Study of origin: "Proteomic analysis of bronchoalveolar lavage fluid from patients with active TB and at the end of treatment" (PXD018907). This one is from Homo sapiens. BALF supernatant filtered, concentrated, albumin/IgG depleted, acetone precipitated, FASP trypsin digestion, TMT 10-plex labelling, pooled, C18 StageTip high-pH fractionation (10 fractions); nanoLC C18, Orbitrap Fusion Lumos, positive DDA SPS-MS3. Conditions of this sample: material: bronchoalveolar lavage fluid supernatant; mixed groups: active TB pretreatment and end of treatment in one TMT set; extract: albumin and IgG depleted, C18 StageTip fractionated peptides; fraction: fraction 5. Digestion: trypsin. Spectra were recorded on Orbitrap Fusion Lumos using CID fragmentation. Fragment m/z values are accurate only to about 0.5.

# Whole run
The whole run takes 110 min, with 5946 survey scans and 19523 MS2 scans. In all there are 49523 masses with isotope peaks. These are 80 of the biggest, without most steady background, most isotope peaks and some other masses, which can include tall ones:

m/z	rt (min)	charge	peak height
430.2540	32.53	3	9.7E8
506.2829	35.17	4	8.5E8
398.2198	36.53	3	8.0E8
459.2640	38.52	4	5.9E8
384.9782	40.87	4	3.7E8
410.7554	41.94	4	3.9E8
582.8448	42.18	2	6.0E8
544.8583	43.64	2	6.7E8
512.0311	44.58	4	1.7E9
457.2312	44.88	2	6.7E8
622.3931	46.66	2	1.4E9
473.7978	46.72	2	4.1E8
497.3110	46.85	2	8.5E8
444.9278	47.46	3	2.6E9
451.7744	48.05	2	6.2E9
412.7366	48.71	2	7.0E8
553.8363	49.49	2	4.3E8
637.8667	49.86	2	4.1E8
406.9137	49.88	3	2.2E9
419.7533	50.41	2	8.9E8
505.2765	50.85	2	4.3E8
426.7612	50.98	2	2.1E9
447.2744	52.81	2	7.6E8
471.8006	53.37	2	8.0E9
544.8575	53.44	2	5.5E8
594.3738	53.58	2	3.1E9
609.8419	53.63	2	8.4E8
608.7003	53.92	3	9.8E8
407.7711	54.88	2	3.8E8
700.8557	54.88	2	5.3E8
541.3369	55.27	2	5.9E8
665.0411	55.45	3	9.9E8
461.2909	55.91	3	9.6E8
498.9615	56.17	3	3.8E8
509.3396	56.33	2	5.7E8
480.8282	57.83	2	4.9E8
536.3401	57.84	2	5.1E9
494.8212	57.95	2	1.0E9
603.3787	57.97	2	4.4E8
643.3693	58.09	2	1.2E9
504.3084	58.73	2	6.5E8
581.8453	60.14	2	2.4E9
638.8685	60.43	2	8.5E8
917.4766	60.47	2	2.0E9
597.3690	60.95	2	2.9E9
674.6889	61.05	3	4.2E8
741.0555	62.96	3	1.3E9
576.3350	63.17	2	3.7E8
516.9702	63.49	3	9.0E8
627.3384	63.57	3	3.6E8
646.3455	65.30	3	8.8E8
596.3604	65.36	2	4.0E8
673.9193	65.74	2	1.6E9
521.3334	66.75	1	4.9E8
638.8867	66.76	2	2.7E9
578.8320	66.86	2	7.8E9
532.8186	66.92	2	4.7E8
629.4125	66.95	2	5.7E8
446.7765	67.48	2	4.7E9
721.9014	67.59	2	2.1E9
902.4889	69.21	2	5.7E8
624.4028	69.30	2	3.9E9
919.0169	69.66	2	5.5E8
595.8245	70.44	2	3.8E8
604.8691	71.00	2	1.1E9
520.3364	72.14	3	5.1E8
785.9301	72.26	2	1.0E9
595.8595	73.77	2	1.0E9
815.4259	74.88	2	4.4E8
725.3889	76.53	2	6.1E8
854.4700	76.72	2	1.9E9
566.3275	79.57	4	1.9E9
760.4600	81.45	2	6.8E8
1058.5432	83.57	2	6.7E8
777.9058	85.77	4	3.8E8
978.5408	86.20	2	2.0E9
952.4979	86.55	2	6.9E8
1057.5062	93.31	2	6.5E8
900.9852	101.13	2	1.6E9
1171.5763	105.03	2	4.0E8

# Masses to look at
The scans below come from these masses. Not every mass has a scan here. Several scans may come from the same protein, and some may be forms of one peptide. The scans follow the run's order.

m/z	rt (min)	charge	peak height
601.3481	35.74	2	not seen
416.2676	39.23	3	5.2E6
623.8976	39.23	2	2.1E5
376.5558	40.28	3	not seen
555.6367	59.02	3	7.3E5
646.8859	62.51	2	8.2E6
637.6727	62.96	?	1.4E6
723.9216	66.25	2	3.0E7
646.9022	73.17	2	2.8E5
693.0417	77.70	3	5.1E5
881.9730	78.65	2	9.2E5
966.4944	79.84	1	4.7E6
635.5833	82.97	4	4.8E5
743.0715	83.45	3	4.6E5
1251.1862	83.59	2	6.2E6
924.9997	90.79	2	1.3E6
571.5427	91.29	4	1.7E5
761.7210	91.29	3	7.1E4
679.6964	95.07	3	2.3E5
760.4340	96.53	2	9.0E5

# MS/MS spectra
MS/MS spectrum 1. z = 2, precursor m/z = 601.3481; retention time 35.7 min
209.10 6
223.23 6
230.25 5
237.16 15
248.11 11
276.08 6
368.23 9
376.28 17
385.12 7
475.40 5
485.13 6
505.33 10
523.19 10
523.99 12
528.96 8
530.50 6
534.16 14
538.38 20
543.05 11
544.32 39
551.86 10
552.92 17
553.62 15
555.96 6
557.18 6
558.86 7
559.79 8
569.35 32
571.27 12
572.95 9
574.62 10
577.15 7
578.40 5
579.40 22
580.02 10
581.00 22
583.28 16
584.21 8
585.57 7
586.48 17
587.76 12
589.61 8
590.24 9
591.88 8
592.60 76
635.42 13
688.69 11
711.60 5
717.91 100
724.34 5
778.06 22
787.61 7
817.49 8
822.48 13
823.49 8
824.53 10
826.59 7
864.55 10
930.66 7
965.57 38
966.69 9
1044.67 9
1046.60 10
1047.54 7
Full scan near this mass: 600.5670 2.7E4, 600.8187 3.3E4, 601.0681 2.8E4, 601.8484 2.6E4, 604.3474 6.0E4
Leading candidate: HVTFNQVK[TMT6plex]
How sure: fairly confident, 95%
Annotated peaks:
y1: 376.28
y2: 475.40
y5: 864.55
y6: 965.57
b2: 237.16
b4: 485.13
b7: 826.59
y3-NH3: 586.48
y7-H2O: 1046.60
a2: 209.10
precursor-H2O++: 592.60
y6 isotope: 966.69

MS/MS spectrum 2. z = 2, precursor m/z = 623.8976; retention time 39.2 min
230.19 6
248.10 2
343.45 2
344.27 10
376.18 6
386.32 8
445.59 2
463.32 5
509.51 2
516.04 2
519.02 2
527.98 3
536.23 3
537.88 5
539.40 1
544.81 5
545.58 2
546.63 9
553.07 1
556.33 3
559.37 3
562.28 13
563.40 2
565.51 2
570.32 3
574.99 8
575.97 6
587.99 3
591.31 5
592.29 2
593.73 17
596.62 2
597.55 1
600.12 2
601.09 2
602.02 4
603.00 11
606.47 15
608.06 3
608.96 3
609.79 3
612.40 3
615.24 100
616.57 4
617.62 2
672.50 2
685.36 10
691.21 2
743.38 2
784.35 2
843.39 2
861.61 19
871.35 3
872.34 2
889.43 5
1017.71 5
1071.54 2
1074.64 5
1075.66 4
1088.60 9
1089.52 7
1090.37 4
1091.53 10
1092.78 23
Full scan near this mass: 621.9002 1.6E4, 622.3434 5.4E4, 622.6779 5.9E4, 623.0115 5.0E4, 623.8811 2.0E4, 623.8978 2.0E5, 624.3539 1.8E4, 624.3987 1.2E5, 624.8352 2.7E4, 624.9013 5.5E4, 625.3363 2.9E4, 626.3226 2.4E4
Leading candidate: [TMT6plex]-RGLEVSK[TMT6plex]
How sure: fairly confident, 85%
Annotated peaks:
y1: 376.18
y2: 463.32
y3: 562.28
y6: 861.61
b1: 386.32
b3: 556.33
b4: 685.36
b5: 784.35
b6: 871.35
precursor-H2O++: 615.24
y3 isotope: 563.40

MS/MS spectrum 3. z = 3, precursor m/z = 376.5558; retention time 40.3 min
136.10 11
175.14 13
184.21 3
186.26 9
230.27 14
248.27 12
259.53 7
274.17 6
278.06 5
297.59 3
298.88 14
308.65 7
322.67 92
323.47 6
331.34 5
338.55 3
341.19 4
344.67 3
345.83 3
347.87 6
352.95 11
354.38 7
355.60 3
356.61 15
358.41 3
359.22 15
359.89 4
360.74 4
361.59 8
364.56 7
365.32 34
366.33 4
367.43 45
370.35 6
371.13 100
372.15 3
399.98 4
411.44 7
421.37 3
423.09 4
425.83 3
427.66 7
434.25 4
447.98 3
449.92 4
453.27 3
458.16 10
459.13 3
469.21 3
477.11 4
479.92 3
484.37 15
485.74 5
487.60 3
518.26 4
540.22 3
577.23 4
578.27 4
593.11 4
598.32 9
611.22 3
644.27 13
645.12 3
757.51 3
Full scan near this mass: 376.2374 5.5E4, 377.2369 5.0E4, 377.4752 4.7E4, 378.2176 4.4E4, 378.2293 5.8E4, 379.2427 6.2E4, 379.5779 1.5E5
Leading candidate: [TMT6plex]-HYNIPVR
How sure: confident, 99%
Annotated peaks:
y1: 175.14
y2: 274.17
y3: 371.13
y3++: 186.26
y4: 484.37
y5: 598.32
b1: 367.43
b3: 644.27
b3++: 322.67
b4: 757.51
Y immonium: 136.10
y3 isotope: 372.15
b3 isotope: 645.12

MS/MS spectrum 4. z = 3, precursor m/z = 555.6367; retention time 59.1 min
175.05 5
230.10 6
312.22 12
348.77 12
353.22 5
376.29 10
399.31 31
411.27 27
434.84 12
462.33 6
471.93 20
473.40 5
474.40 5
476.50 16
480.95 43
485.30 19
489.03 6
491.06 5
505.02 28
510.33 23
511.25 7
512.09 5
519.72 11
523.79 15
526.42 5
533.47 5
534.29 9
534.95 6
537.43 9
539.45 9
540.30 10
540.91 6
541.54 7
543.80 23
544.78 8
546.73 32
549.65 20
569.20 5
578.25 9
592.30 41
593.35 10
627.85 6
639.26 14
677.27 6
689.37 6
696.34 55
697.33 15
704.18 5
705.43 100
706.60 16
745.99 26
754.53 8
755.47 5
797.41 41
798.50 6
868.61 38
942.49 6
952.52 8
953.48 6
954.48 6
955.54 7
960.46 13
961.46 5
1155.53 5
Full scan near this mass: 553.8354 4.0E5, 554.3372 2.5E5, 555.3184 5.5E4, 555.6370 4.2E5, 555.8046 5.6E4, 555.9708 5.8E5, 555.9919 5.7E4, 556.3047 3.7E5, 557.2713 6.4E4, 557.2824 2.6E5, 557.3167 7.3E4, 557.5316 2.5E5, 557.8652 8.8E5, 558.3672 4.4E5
Leading candidate: [TMT6plex]-TGGFIYTGEVVHR
How sure: confident, 99%
Annotated peaks:
y1: 175.05
y2: 312.22
y3: 411.27
y4: 510.33
y6: 696.34
y6++: 348.77
y7: 797.41
y7++: 399.31
y8: 960.46
y8++: 480.95
y9++: 537.43
b4: 592.30
b5: 705.43
b6: 868.61
b6++: 434.84
b7++: 485.30
b9: 1155.53
b9++: 578.25
b10++: 627.85
b12++: 745.99
y8-H2O: 942.49
y8-H2O++: 471.93
b7-H2O++: 476.50
b8-H2O++: 505.02
y5 or y11++: 639.26
precursor-H2O+++: 549.65
y4 isotope: 511.25
b4 isotope: 593.35
y6 isotope: 697.33
b5 isotope: 706.60
y7 isotope: 798.50
y8 isotope: 961.46

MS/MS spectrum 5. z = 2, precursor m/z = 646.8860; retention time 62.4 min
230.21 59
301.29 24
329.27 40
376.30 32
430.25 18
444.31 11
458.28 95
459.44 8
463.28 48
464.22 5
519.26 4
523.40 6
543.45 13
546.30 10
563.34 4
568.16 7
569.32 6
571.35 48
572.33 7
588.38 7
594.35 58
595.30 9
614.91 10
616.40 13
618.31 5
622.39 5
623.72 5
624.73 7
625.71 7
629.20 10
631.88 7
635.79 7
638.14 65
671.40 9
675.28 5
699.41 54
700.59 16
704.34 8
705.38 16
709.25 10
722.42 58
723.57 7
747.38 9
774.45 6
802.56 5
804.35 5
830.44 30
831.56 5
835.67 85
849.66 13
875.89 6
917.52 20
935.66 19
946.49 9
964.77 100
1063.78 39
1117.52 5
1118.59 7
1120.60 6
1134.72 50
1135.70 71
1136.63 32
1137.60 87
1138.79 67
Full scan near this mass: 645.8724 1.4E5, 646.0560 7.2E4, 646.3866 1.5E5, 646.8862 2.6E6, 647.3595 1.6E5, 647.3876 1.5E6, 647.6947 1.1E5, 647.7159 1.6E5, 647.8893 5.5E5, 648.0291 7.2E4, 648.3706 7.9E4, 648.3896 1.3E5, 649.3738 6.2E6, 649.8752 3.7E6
Leading candidate: [TMT6plex]-VELQMSK[TMT6plex]
How sure: confident, 99%
Annotated peaks:
y1: 376.30
y2: 463.28
y3: 594.35
y4: 722.42
y5: 835.67
b1: 329.27
b2: 458.28
b3: 571.35
b4: 699.41
b5: 830.44
b6: 917.52
y4-H2O: 704.34
y4-NH3: 705.38
y6-H2O: 946.49
a1: 301.29
a2: 430.25
a3: 543.45
a4: 671.40
a5: 802.56
precursor-H2O++: 638.14
b2 isotope: 459.44
y2 isotope: 464.22
b3 isotope: 572.33
y3 isotope: 595.30
b4 isotope: 700.59
y4 isotope: 723.57
b5 isotope: 831.56

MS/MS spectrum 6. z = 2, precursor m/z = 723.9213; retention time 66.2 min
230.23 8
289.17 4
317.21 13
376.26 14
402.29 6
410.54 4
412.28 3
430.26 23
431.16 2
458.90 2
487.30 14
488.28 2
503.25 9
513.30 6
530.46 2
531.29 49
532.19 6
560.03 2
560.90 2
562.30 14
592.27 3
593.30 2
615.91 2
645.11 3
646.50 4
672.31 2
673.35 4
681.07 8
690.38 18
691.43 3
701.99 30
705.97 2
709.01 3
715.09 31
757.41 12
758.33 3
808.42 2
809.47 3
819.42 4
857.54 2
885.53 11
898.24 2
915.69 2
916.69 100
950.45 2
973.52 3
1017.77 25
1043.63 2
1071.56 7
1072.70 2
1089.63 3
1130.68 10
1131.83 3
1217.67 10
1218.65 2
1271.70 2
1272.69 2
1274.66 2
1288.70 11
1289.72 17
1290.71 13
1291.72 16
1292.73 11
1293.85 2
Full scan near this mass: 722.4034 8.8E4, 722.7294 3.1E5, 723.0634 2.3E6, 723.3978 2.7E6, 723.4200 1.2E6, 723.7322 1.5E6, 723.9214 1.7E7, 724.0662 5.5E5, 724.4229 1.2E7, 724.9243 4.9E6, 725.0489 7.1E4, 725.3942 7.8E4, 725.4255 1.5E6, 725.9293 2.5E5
Leading candidate: [TMT6plex]-SLTPEQWK[TMT6plex]
How sure: confident, 99%
Annotated peaks:
y1: 376.26
y2: 562.30
y3: 690.38
y4: 819.42
y5: 916.69
y5++: 458.90
y7: 1130.68
b1: 317.21
b2: 430.26
b3: 531.29
b5: 757.41
b6: 885.53
b7: 1071.56
y3-H2O: 672.31
y3-NH3: 673.35
b2-H2O: 412.28
b3-H2O: 513.30
a1: 289.17
a2: 402.29
a3: 503.25
a7: 1043.63
precursor-H2O++: 715.09
b2 isotope: 431.16
b3 isotope: 532.19
y3 isotope: 691.43
b5 isotope: 758.33
b7 isotope: 1072.70
y7 isotope: 1131.83

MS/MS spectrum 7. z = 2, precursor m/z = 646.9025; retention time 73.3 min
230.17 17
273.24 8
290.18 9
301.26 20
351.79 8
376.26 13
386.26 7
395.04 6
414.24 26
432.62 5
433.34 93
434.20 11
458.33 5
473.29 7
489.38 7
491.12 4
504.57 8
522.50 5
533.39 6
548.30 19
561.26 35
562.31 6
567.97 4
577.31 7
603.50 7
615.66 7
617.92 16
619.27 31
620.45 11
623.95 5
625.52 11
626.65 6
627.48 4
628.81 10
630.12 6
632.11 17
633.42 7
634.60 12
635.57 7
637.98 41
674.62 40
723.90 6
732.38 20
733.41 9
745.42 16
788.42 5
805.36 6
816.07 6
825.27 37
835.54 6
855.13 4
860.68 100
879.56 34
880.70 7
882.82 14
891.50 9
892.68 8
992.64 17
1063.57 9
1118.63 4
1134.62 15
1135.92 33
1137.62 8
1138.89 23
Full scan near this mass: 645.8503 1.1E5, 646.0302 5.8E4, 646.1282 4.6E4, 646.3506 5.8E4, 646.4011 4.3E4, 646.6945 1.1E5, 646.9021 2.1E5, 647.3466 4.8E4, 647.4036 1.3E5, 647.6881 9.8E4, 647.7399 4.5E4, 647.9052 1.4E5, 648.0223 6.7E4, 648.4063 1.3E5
Leading candidate: [TMT6plex]-AIFLADGK[TMT6plex]
How sure: confident, 99%
Annotated peaks:
y1: 376.26
y2: 433.34
y3: 548.30
y4: 619.27
y5: 732.38
y6: 879.56
y7: 992.64
b1: 301.26
b2: 414.24
b3: 561.26
b4: 674.62
b5: 745.42
b6: 860.68
a1: 273.24
a2: 386.26
a3: 533.39
precursor-H2O++: 637.98
y2 isotope: 434.20
b3 isotope: 562.31
y4 isotope: 620.45
y5 isotope: 733.41
y6 isotope: 880.70

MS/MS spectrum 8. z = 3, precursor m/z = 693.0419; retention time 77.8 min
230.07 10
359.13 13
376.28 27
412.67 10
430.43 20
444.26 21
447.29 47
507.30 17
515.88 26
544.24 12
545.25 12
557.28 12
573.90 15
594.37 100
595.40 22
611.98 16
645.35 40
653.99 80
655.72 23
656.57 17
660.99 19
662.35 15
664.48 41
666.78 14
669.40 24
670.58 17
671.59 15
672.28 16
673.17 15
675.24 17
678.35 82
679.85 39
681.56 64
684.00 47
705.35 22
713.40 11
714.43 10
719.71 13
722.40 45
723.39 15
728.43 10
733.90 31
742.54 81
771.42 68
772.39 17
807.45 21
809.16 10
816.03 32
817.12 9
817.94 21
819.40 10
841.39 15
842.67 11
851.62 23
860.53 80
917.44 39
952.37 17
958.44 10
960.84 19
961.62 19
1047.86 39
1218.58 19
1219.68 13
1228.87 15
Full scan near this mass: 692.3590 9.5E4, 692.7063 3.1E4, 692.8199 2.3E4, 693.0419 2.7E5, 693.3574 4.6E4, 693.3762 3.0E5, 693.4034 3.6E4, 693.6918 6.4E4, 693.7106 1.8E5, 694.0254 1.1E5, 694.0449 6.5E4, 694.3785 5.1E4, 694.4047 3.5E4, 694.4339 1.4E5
Leading candidate: [TMT6plex]-VDLVDFEGNHQFAK[TMT6plex]
How sure: confident, 99%
Annotated peaks:
y1: 376.28
y2: 447.29
y3: 594.37
y4: 722.40
y7++: 515.88
y9++: 653.99
b2: 444.26
b3: 557.28
b5: 771.42
b9: 1218.58
b10++: 678.35
b11++: 742.54
b12++: 816.03
b13++: 851.62
b10-H2O++: 669.40
y5++ or y9-H2O+++: 430.43
y3 isotope: 595.40
y4 isotope: 723.39
b5 isotope: 772.39
b9 isotope: 1219.68

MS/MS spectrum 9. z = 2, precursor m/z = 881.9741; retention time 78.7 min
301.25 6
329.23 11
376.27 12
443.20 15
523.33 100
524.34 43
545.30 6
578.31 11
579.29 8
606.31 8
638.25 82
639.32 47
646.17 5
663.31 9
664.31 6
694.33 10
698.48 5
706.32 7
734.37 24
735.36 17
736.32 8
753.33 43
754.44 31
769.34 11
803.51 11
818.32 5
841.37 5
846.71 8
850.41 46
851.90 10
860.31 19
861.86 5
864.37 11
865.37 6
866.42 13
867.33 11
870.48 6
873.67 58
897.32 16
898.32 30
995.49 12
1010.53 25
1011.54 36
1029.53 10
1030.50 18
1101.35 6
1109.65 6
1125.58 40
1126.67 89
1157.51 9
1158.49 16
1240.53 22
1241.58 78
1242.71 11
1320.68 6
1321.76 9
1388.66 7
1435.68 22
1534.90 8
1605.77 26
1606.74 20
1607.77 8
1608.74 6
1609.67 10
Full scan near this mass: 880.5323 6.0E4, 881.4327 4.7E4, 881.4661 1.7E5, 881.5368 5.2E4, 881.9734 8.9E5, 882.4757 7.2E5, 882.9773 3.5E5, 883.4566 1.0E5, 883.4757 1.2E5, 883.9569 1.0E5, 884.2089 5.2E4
Leading candidate: [TMT6plex]-VNYGAYIN[Deamidated]DFK[TMT6plex]
How sure: confident, 99%
Annotated peaks:
y1: 376.27
y2: 523.33
y3: 638.25
y4: 753.33
y5: 866.42
y6: 1029.53
y8: 1157.51
y9: 1320.68
b1: 329.23
b2: 443.20
b3: 606.31
b4: 663.31
b5: 734.37
b6: 897.32
b7: 1010.53
b8: 1125.58
b9: 1240.53
b4-NH3: 646.17
a1: 301.25
a3: 578.31
a5: 706.32
y2 isotope: 524.34

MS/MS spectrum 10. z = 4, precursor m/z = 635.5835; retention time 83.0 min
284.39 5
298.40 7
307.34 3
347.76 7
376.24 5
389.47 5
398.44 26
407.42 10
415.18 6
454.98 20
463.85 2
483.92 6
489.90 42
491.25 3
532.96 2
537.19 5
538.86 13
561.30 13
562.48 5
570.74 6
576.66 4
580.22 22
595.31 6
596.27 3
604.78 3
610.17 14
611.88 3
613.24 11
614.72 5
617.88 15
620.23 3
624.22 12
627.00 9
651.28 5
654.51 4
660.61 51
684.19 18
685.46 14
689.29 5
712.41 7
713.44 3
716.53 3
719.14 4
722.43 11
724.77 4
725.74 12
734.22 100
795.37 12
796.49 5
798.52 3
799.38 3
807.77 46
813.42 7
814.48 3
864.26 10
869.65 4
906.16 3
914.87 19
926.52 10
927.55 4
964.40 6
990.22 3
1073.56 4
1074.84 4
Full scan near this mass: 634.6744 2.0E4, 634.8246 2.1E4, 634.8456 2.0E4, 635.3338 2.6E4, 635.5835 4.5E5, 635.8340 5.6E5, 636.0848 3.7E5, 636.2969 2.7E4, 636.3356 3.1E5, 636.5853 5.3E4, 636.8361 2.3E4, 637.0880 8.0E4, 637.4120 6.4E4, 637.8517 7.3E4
Leading candidate: [TMT6plex]-ANPTVTLFPPSSEELQANK[TMT6plex] with a calcium ion in place of two protons (+37.947 Da) (unlocalised)
How sure: fairly confident, 90%
Annotated peaks:
y1: 376.24
y3: 561.30
y4: 689.29
y10++: 685.46
y11++: 734.22
y12++: 807.77
y13++: 864.26
y14++: 914.87
b2: 415.18
b4: 613.24
b5: 712.41
b6: 813.42
b6++: 407.42
b7: 926.52
b8: 1073.56
b4-H2O: 595.31
b6-H2O: 795.37
y3 isotope: 562.48
b5 isotope: 713.44
b6 isotope: 814.48
b7 isotope: 927.55

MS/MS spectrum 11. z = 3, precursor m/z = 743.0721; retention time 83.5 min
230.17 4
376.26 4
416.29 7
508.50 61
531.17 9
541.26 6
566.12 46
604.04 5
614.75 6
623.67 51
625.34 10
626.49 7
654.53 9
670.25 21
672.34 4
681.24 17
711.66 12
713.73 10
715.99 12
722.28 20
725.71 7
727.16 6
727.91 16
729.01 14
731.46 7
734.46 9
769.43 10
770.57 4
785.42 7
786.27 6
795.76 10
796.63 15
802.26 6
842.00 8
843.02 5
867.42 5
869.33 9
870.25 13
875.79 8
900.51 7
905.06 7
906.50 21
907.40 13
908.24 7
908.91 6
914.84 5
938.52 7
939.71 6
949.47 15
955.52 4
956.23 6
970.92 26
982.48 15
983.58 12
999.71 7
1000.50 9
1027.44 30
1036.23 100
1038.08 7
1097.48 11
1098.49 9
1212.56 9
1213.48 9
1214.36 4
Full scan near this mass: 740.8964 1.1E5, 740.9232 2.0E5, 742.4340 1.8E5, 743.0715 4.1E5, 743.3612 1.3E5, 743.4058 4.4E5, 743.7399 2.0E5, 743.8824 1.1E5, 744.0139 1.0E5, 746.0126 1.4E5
Leading candidate: [TMT6plex]-TFFLEDDDK[TMT6plex]LEQIR
How sure: confident, 99%
Annotated peaks:
y3: 416.29
y6++: 508.50
y7++: 566.12
y8++: 623.67
y9++: 681.24
y11++: 802.26
y12++: 875.79
y13++: 949.47
b3: 625.34
b5: 867.42
b6: 982.48
b7: 1097.48
b8: 1212.56
b9++: 785.42
b10++: 842.00
b11++: 906.50
b12++: 970.92
b13++: 1027.44
b6 isotope: 983.58
b7 isotope: 1098.49

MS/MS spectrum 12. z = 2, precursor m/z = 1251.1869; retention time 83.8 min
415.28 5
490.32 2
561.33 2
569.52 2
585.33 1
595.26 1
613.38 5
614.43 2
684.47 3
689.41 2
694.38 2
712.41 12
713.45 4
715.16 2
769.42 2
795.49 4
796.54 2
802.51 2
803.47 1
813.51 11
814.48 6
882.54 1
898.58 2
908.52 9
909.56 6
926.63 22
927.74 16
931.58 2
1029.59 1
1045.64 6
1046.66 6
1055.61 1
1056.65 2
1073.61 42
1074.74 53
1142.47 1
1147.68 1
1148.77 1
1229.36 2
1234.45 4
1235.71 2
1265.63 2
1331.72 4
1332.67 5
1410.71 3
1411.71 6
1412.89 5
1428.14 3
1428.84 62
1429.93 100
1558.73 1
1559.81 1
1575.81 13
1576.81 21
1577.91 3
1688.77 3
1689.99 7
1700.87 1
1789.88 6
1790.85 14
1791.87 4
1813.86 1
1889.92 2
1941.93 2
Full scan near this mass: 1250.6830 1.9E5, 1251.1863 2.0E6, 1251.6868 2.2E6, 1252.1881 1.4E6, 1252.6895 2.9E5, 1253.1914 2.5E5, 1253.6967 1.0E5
Compared with scan 10, this peptide measures about 37.95 Da lighter. Shared peaks include that scan's b2, b4, b5, b6, b7, b8, y3 and y4.
Leading candidate: [TMT6plex]-ANPTVTLFPPSSEELQANK[TMT6plex]
How sure: confident, 99%
Annotated peaks:
y2: 490.32
y3: 561.33
y4: 689.41
y5: 802.51
y6: 931.58
y8: 1147.68
y10: 1331.72
y11: 1428.84
y12: 1575.81
y13: 1688.77
y14: 1789.88
b2: 415.28
b4: 613.38
b5: 712.41
b6: 813.51
b7: 926.63
b8: 1073.61
y11-H2O: 1410.71
y11-NH3: 1411.71
b5-H2O: 694.38
b6-H2O: 795.49
b7-H2O: 908.52
b8-H2O: 1055.61
b8-NH3: 1056.65
a5: 684.47
a7: 898.58
a8: 1045.64
b4 isotope: 614.43
b5 isotope: 713.45
y5 isotope: 803.47
b6 isotope: 814.48
b7 isotope: 927.74
y11-NH3 isotope: 1412.89

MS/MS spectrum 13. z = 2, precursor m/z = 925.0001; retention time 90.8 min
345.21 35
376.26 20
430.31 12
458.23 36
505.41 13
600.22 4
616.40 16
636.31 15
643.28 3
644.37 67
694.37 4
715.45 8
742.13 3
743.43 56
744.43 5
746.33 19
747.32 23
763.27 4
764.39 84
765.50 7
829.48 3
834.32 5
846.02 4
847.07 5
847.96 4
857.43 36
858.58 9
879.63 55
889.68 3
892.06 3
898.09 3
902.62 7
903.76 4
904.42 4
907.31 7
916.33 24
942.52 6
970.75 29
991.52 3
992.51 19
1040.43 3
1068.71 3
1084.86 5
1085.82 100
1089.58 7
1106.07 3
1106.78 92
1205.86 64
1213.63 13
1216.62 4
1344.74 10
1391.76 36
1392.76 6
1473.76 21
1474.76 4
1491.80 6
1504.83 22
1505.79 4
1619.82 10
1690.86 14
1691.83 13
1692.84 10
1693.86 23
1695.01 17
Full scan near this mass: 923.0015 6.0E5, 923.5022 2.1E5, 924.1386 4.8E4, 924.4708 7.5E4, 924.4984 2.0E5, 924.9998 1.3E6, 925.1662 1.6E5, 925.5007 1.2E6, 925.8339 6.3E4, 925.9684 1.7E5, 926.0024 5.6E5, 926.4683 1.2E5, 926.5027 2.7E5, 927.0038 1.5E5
Leading candidate: [TMT6plex]-DLWVNIDQMEK[TMT6plex]
How sure: confident, 99%
Annotated peaks:
y1: 376.26
y2: 505.41
y3: 636.31
y4: 764.39
y5: 879.63
y6: 992.51
y7: 1106.78
y8: 1205.86
y9: 1391.76
y10: 1504.83
b1: 345.21
b2: 458.23
b3: 644.37
b4: 743.43
b5: 857.43
b6: 970.75
b7: 1085.82
b8: 1213.63
b9: 1344.74
b10: 1473.76
y4-H2O: 746.33
y4-NH3: 747.32
y7-NH3: 1089.58
b7-NH3: 1068.71
a2: 430.31
a3: 616.40
a4: 715.45
a5: 829.48
a6: 942.52
precursor-H2O++: 916.33
b4 isotope: 744.43
y4 isotope: 765.50
b5 isotope: 858.58
y9 isotope: 1392.76
b10 isotope: 1474.76
y10 isotope: 1505.79

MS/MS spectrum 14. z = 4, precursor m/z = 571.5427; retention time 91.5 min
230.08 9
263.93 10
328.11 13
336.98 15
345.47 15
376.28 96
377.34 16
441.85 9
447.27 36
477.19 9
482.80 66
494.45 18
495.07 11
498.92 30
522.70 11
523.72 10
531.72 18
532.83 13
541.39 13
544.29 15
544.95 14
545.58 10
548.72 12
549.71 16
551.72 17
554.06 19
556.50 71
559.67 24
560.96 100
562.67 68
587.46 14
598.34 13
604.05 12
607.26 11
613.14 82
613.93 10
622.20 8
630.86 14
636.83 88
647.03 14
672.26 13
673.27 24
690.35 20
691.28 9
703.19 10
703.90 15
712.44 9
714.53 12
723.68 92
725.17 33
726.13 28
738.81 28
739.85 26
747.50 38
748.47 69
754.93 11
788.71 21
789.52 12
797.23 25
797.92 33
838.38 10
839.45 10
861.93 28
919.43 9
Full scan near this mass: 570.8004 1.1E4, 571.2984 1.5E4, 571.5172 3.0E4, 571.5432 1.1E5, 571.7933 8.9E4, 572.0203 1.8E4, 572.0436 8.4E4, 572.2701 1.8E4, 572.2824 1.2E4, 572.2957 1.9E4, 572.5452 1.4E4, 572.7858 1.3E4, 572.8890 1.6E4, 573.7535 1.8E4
Leading candidate: [TMT6plex]-DLTLDQAYSYAVENAK[TMT6plex] with an aluminium ion in place of three protons (+23.958 Da); the site is not settled
How sure: fairly confident, 90%
Annotated peaks:
y1: 376.28
y2: 447.27
y4: 690.35
b8++: 587.46
b9++: 630.86
b10++: 712.44
b13++: 861.93
y3-NH3: 544.29
y10++ or y4-NH3: 673.27
y1 isotope: 377.34
y4 isotope: 691.28

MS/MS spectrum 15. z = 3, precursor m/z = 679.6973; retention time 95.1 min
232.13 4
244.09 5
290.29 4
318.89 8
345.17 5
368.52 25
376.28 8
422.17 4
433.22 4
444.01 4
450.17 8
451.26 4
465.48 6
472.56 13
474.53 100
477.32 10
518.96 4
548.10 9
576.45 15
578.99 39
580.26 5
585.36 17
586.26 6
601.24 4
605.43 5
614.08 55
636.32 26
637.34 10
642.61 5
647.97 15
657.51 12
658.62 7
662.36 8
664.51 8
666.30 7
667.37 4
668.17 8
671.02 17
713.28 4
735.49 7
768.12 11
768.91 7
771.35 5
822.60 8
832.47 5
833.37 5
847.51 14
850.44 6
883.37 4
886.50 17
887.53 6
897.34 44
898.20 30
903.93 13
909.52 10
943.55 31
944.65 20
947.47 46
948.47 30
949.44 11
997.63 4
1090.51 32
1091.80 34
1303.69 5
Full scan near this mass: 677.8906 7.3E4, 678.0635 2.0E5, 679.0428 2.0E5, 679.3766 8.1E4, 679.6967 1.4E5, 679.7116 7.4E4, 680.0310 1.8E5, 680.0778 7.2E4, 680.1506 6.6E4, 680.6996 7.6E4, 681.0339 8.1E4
Leading candidate: [TMT6plex]-LEIWDGFPDVGPHIGR
How sure: confident, 99%
Annotated peaks:
y2: 232.13
y3: 345.17
y5++: 290.29
y6: 636.32
y6++: 318.89
y7: 735.49
y7++: 368.52
y8: 850.44
y9: 947.47
y9++: 474.53
y10++: 548.10
y11++: 576.45
b3: 585.36
b4: 771.35
b5: 886.50
b6: 943.55
b7: 1090.51
b14++: 903.93
y8-H2O: 832.47
y8-NH3: 833.37
b3 isotope: 586.26
y6 isotope: 637.34
b5 isotope: 887.53
b6 isotope: 944.65
y9 isotope: 948.47

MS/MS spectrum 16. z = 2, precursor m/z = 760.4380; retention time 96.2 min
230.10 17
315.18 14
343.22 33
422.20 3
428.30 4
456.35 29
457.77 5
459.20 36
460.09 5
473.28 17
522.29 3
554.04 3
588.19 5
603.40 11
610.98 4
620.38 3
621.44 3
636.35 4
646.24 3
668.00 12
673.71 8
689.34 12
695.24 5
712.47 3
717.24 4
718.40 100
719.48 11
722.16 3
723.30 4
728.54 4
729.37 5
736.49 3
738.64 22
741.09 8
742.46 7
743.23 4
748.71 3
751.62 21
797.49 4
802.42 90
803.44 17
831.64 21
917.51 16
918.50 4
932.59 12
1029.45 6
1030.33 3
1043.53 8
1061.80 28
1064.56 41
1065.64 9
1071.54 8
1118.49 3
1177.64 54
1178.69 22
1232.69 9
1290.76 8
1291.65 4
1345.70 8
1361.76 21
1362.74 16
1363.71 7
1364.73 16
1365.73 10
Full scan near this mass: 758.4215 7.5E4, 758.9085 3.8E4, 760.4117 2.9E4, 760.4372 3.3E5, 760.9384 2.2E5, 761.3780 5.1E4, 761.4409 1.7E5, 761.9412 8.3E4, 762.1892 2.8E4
Leading candidate: [TMT6plex]-IIFDITEGNLR
How sure: confident, 99%
Annotated peaks:
y4: 459.20
y5: 588.19
y6: 689.34
y7: 802.42
y8: 917.51
y9: 1064.56
y10: 1177.64
b1: 343.22
b2: 456.35
b3: 603.40
b4: 718.40
b5: 831.64
b6: 932.59
b8: 1118.49
b9: 1232.69
b10: 1345.70
b7-H2O: 1043.53
a1: 315.18
a2: 428.30
precursor-H2O++: 751.62
y4 isotope: 460.09
b4 isotope: 719.48
y7 isotope: 803.44
y8 isotope: 918.50
y9 isotope: 1065.64
y10 isotope: 1178.69

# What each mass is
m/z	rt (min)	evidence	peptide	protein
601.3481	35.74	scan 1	HVTFNQVK[TMT6plex]	WARS1
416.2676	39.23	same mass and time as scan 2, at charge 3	[TMT6plex]-RGLEVSK[TMT6plex]	CORO1B
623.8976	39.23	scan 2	[TMT6plex]-RGLEVSK[TMT6plex]	CORO1B
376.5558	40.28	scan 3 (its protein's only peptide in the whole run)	[TMT6plex]-HYNIPVR	OTULIN (rests on one peptide)
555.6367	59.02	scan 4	[TMT6plex]-TGGFIYTGEVVHR	PLXDC2
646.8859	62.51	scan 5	[TMT6plex]-VELQMSK[TMT6plex]	PLXDC2
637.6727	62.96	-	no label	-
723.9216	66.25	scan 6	[TMT6plex]-SLTPEQWK[TMT6plex]	Immunoglobulin lambda-1 light chain (P0DOX8) (or a close relative)
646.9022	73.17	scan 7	[TMT6plex]-AIFLADGK[TMT6plex]	CORO1B
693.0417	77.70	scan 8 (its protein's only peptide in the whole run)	[TMT6plex]-VDLVDFEGNHQFAK[TMT6plex]	FCN1 (rests on one peptide)
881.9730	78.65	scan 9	[TMT6plex]-VNYGAYIN[Deamidated]DFK[TMT6plex]	GLB1
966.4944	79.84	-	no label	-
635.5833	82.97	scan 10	[TMT6plex]-ANPTVTLFPPSSEELQANK[TMT6plex] + a calcium ion in place of two protons (+37.947 Da) (site open)	Immunoglobulin lambda-1 light chain (P0DOX8) (or a close relative)
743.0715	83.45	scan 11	[TMT6plex]-TFFLEDDDK[TMT6plex]LEQIR	WARS1
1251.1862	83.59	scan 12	[TMT6plex]-ANPTVTLFPPSSEELQANK[TMT6plex]	Immunoglobulin lambda-1 light chain (P0DOX8) (or a close relative)
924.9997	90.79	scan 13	[TMT6plex]-DLWVNIDQMEK[TMT6plex]	PLXDC2
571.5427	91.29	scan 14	[TMT6plex]-DLTLDQAYSYAVENAK[TMT6plex] plus an aluminium ion in place of three protons (+23.958 Da), site not determined	WARS1
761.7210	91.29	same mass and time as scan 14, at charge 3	[TMT6plex]-DLTLDQAYSYAVENAK[TMT6plex] with an aluminium ion in place of three protons (+23.958 Da) (unlocalised)	WARS1
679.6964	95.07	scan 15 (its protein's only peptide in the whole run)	[TMT6plex]-LEIWDGFPDVGPHIGR	NRP1 (rests on one peptide)
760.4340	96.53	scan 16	[TMT6plex]-IIFDITEGNLR	FBLN1

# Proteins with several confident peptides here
- Scans 1, 11 and 14: 3 peptides of Tryptophan--tRNA ligase, cytoplasmic (WARS1, P23381). These scans cover residues 205-220, 257-264 and 404-417 of its 471 residues.
- Scans 2 and 7: 2 peptides of Coronin-1B (CORO1B, Q9BR76). These scans cover residues 226-233 and 325-331 of its 489 residues.
- Scans 4, 5 and 13: 3 peptides of Plexin domain-containing protein 2 (PLXDC2, Q6UX71). These scans cover residues 130-140, 179-191 and 307-313 of its 529 residues.
- Scans 6, 10 and 12: 2 peptides of Immunoglobulin lambda-1 light chain (P0DOX8). These scans cover residues 115-133 and 183-190 of its 216 residues. Each could also come from a close relative.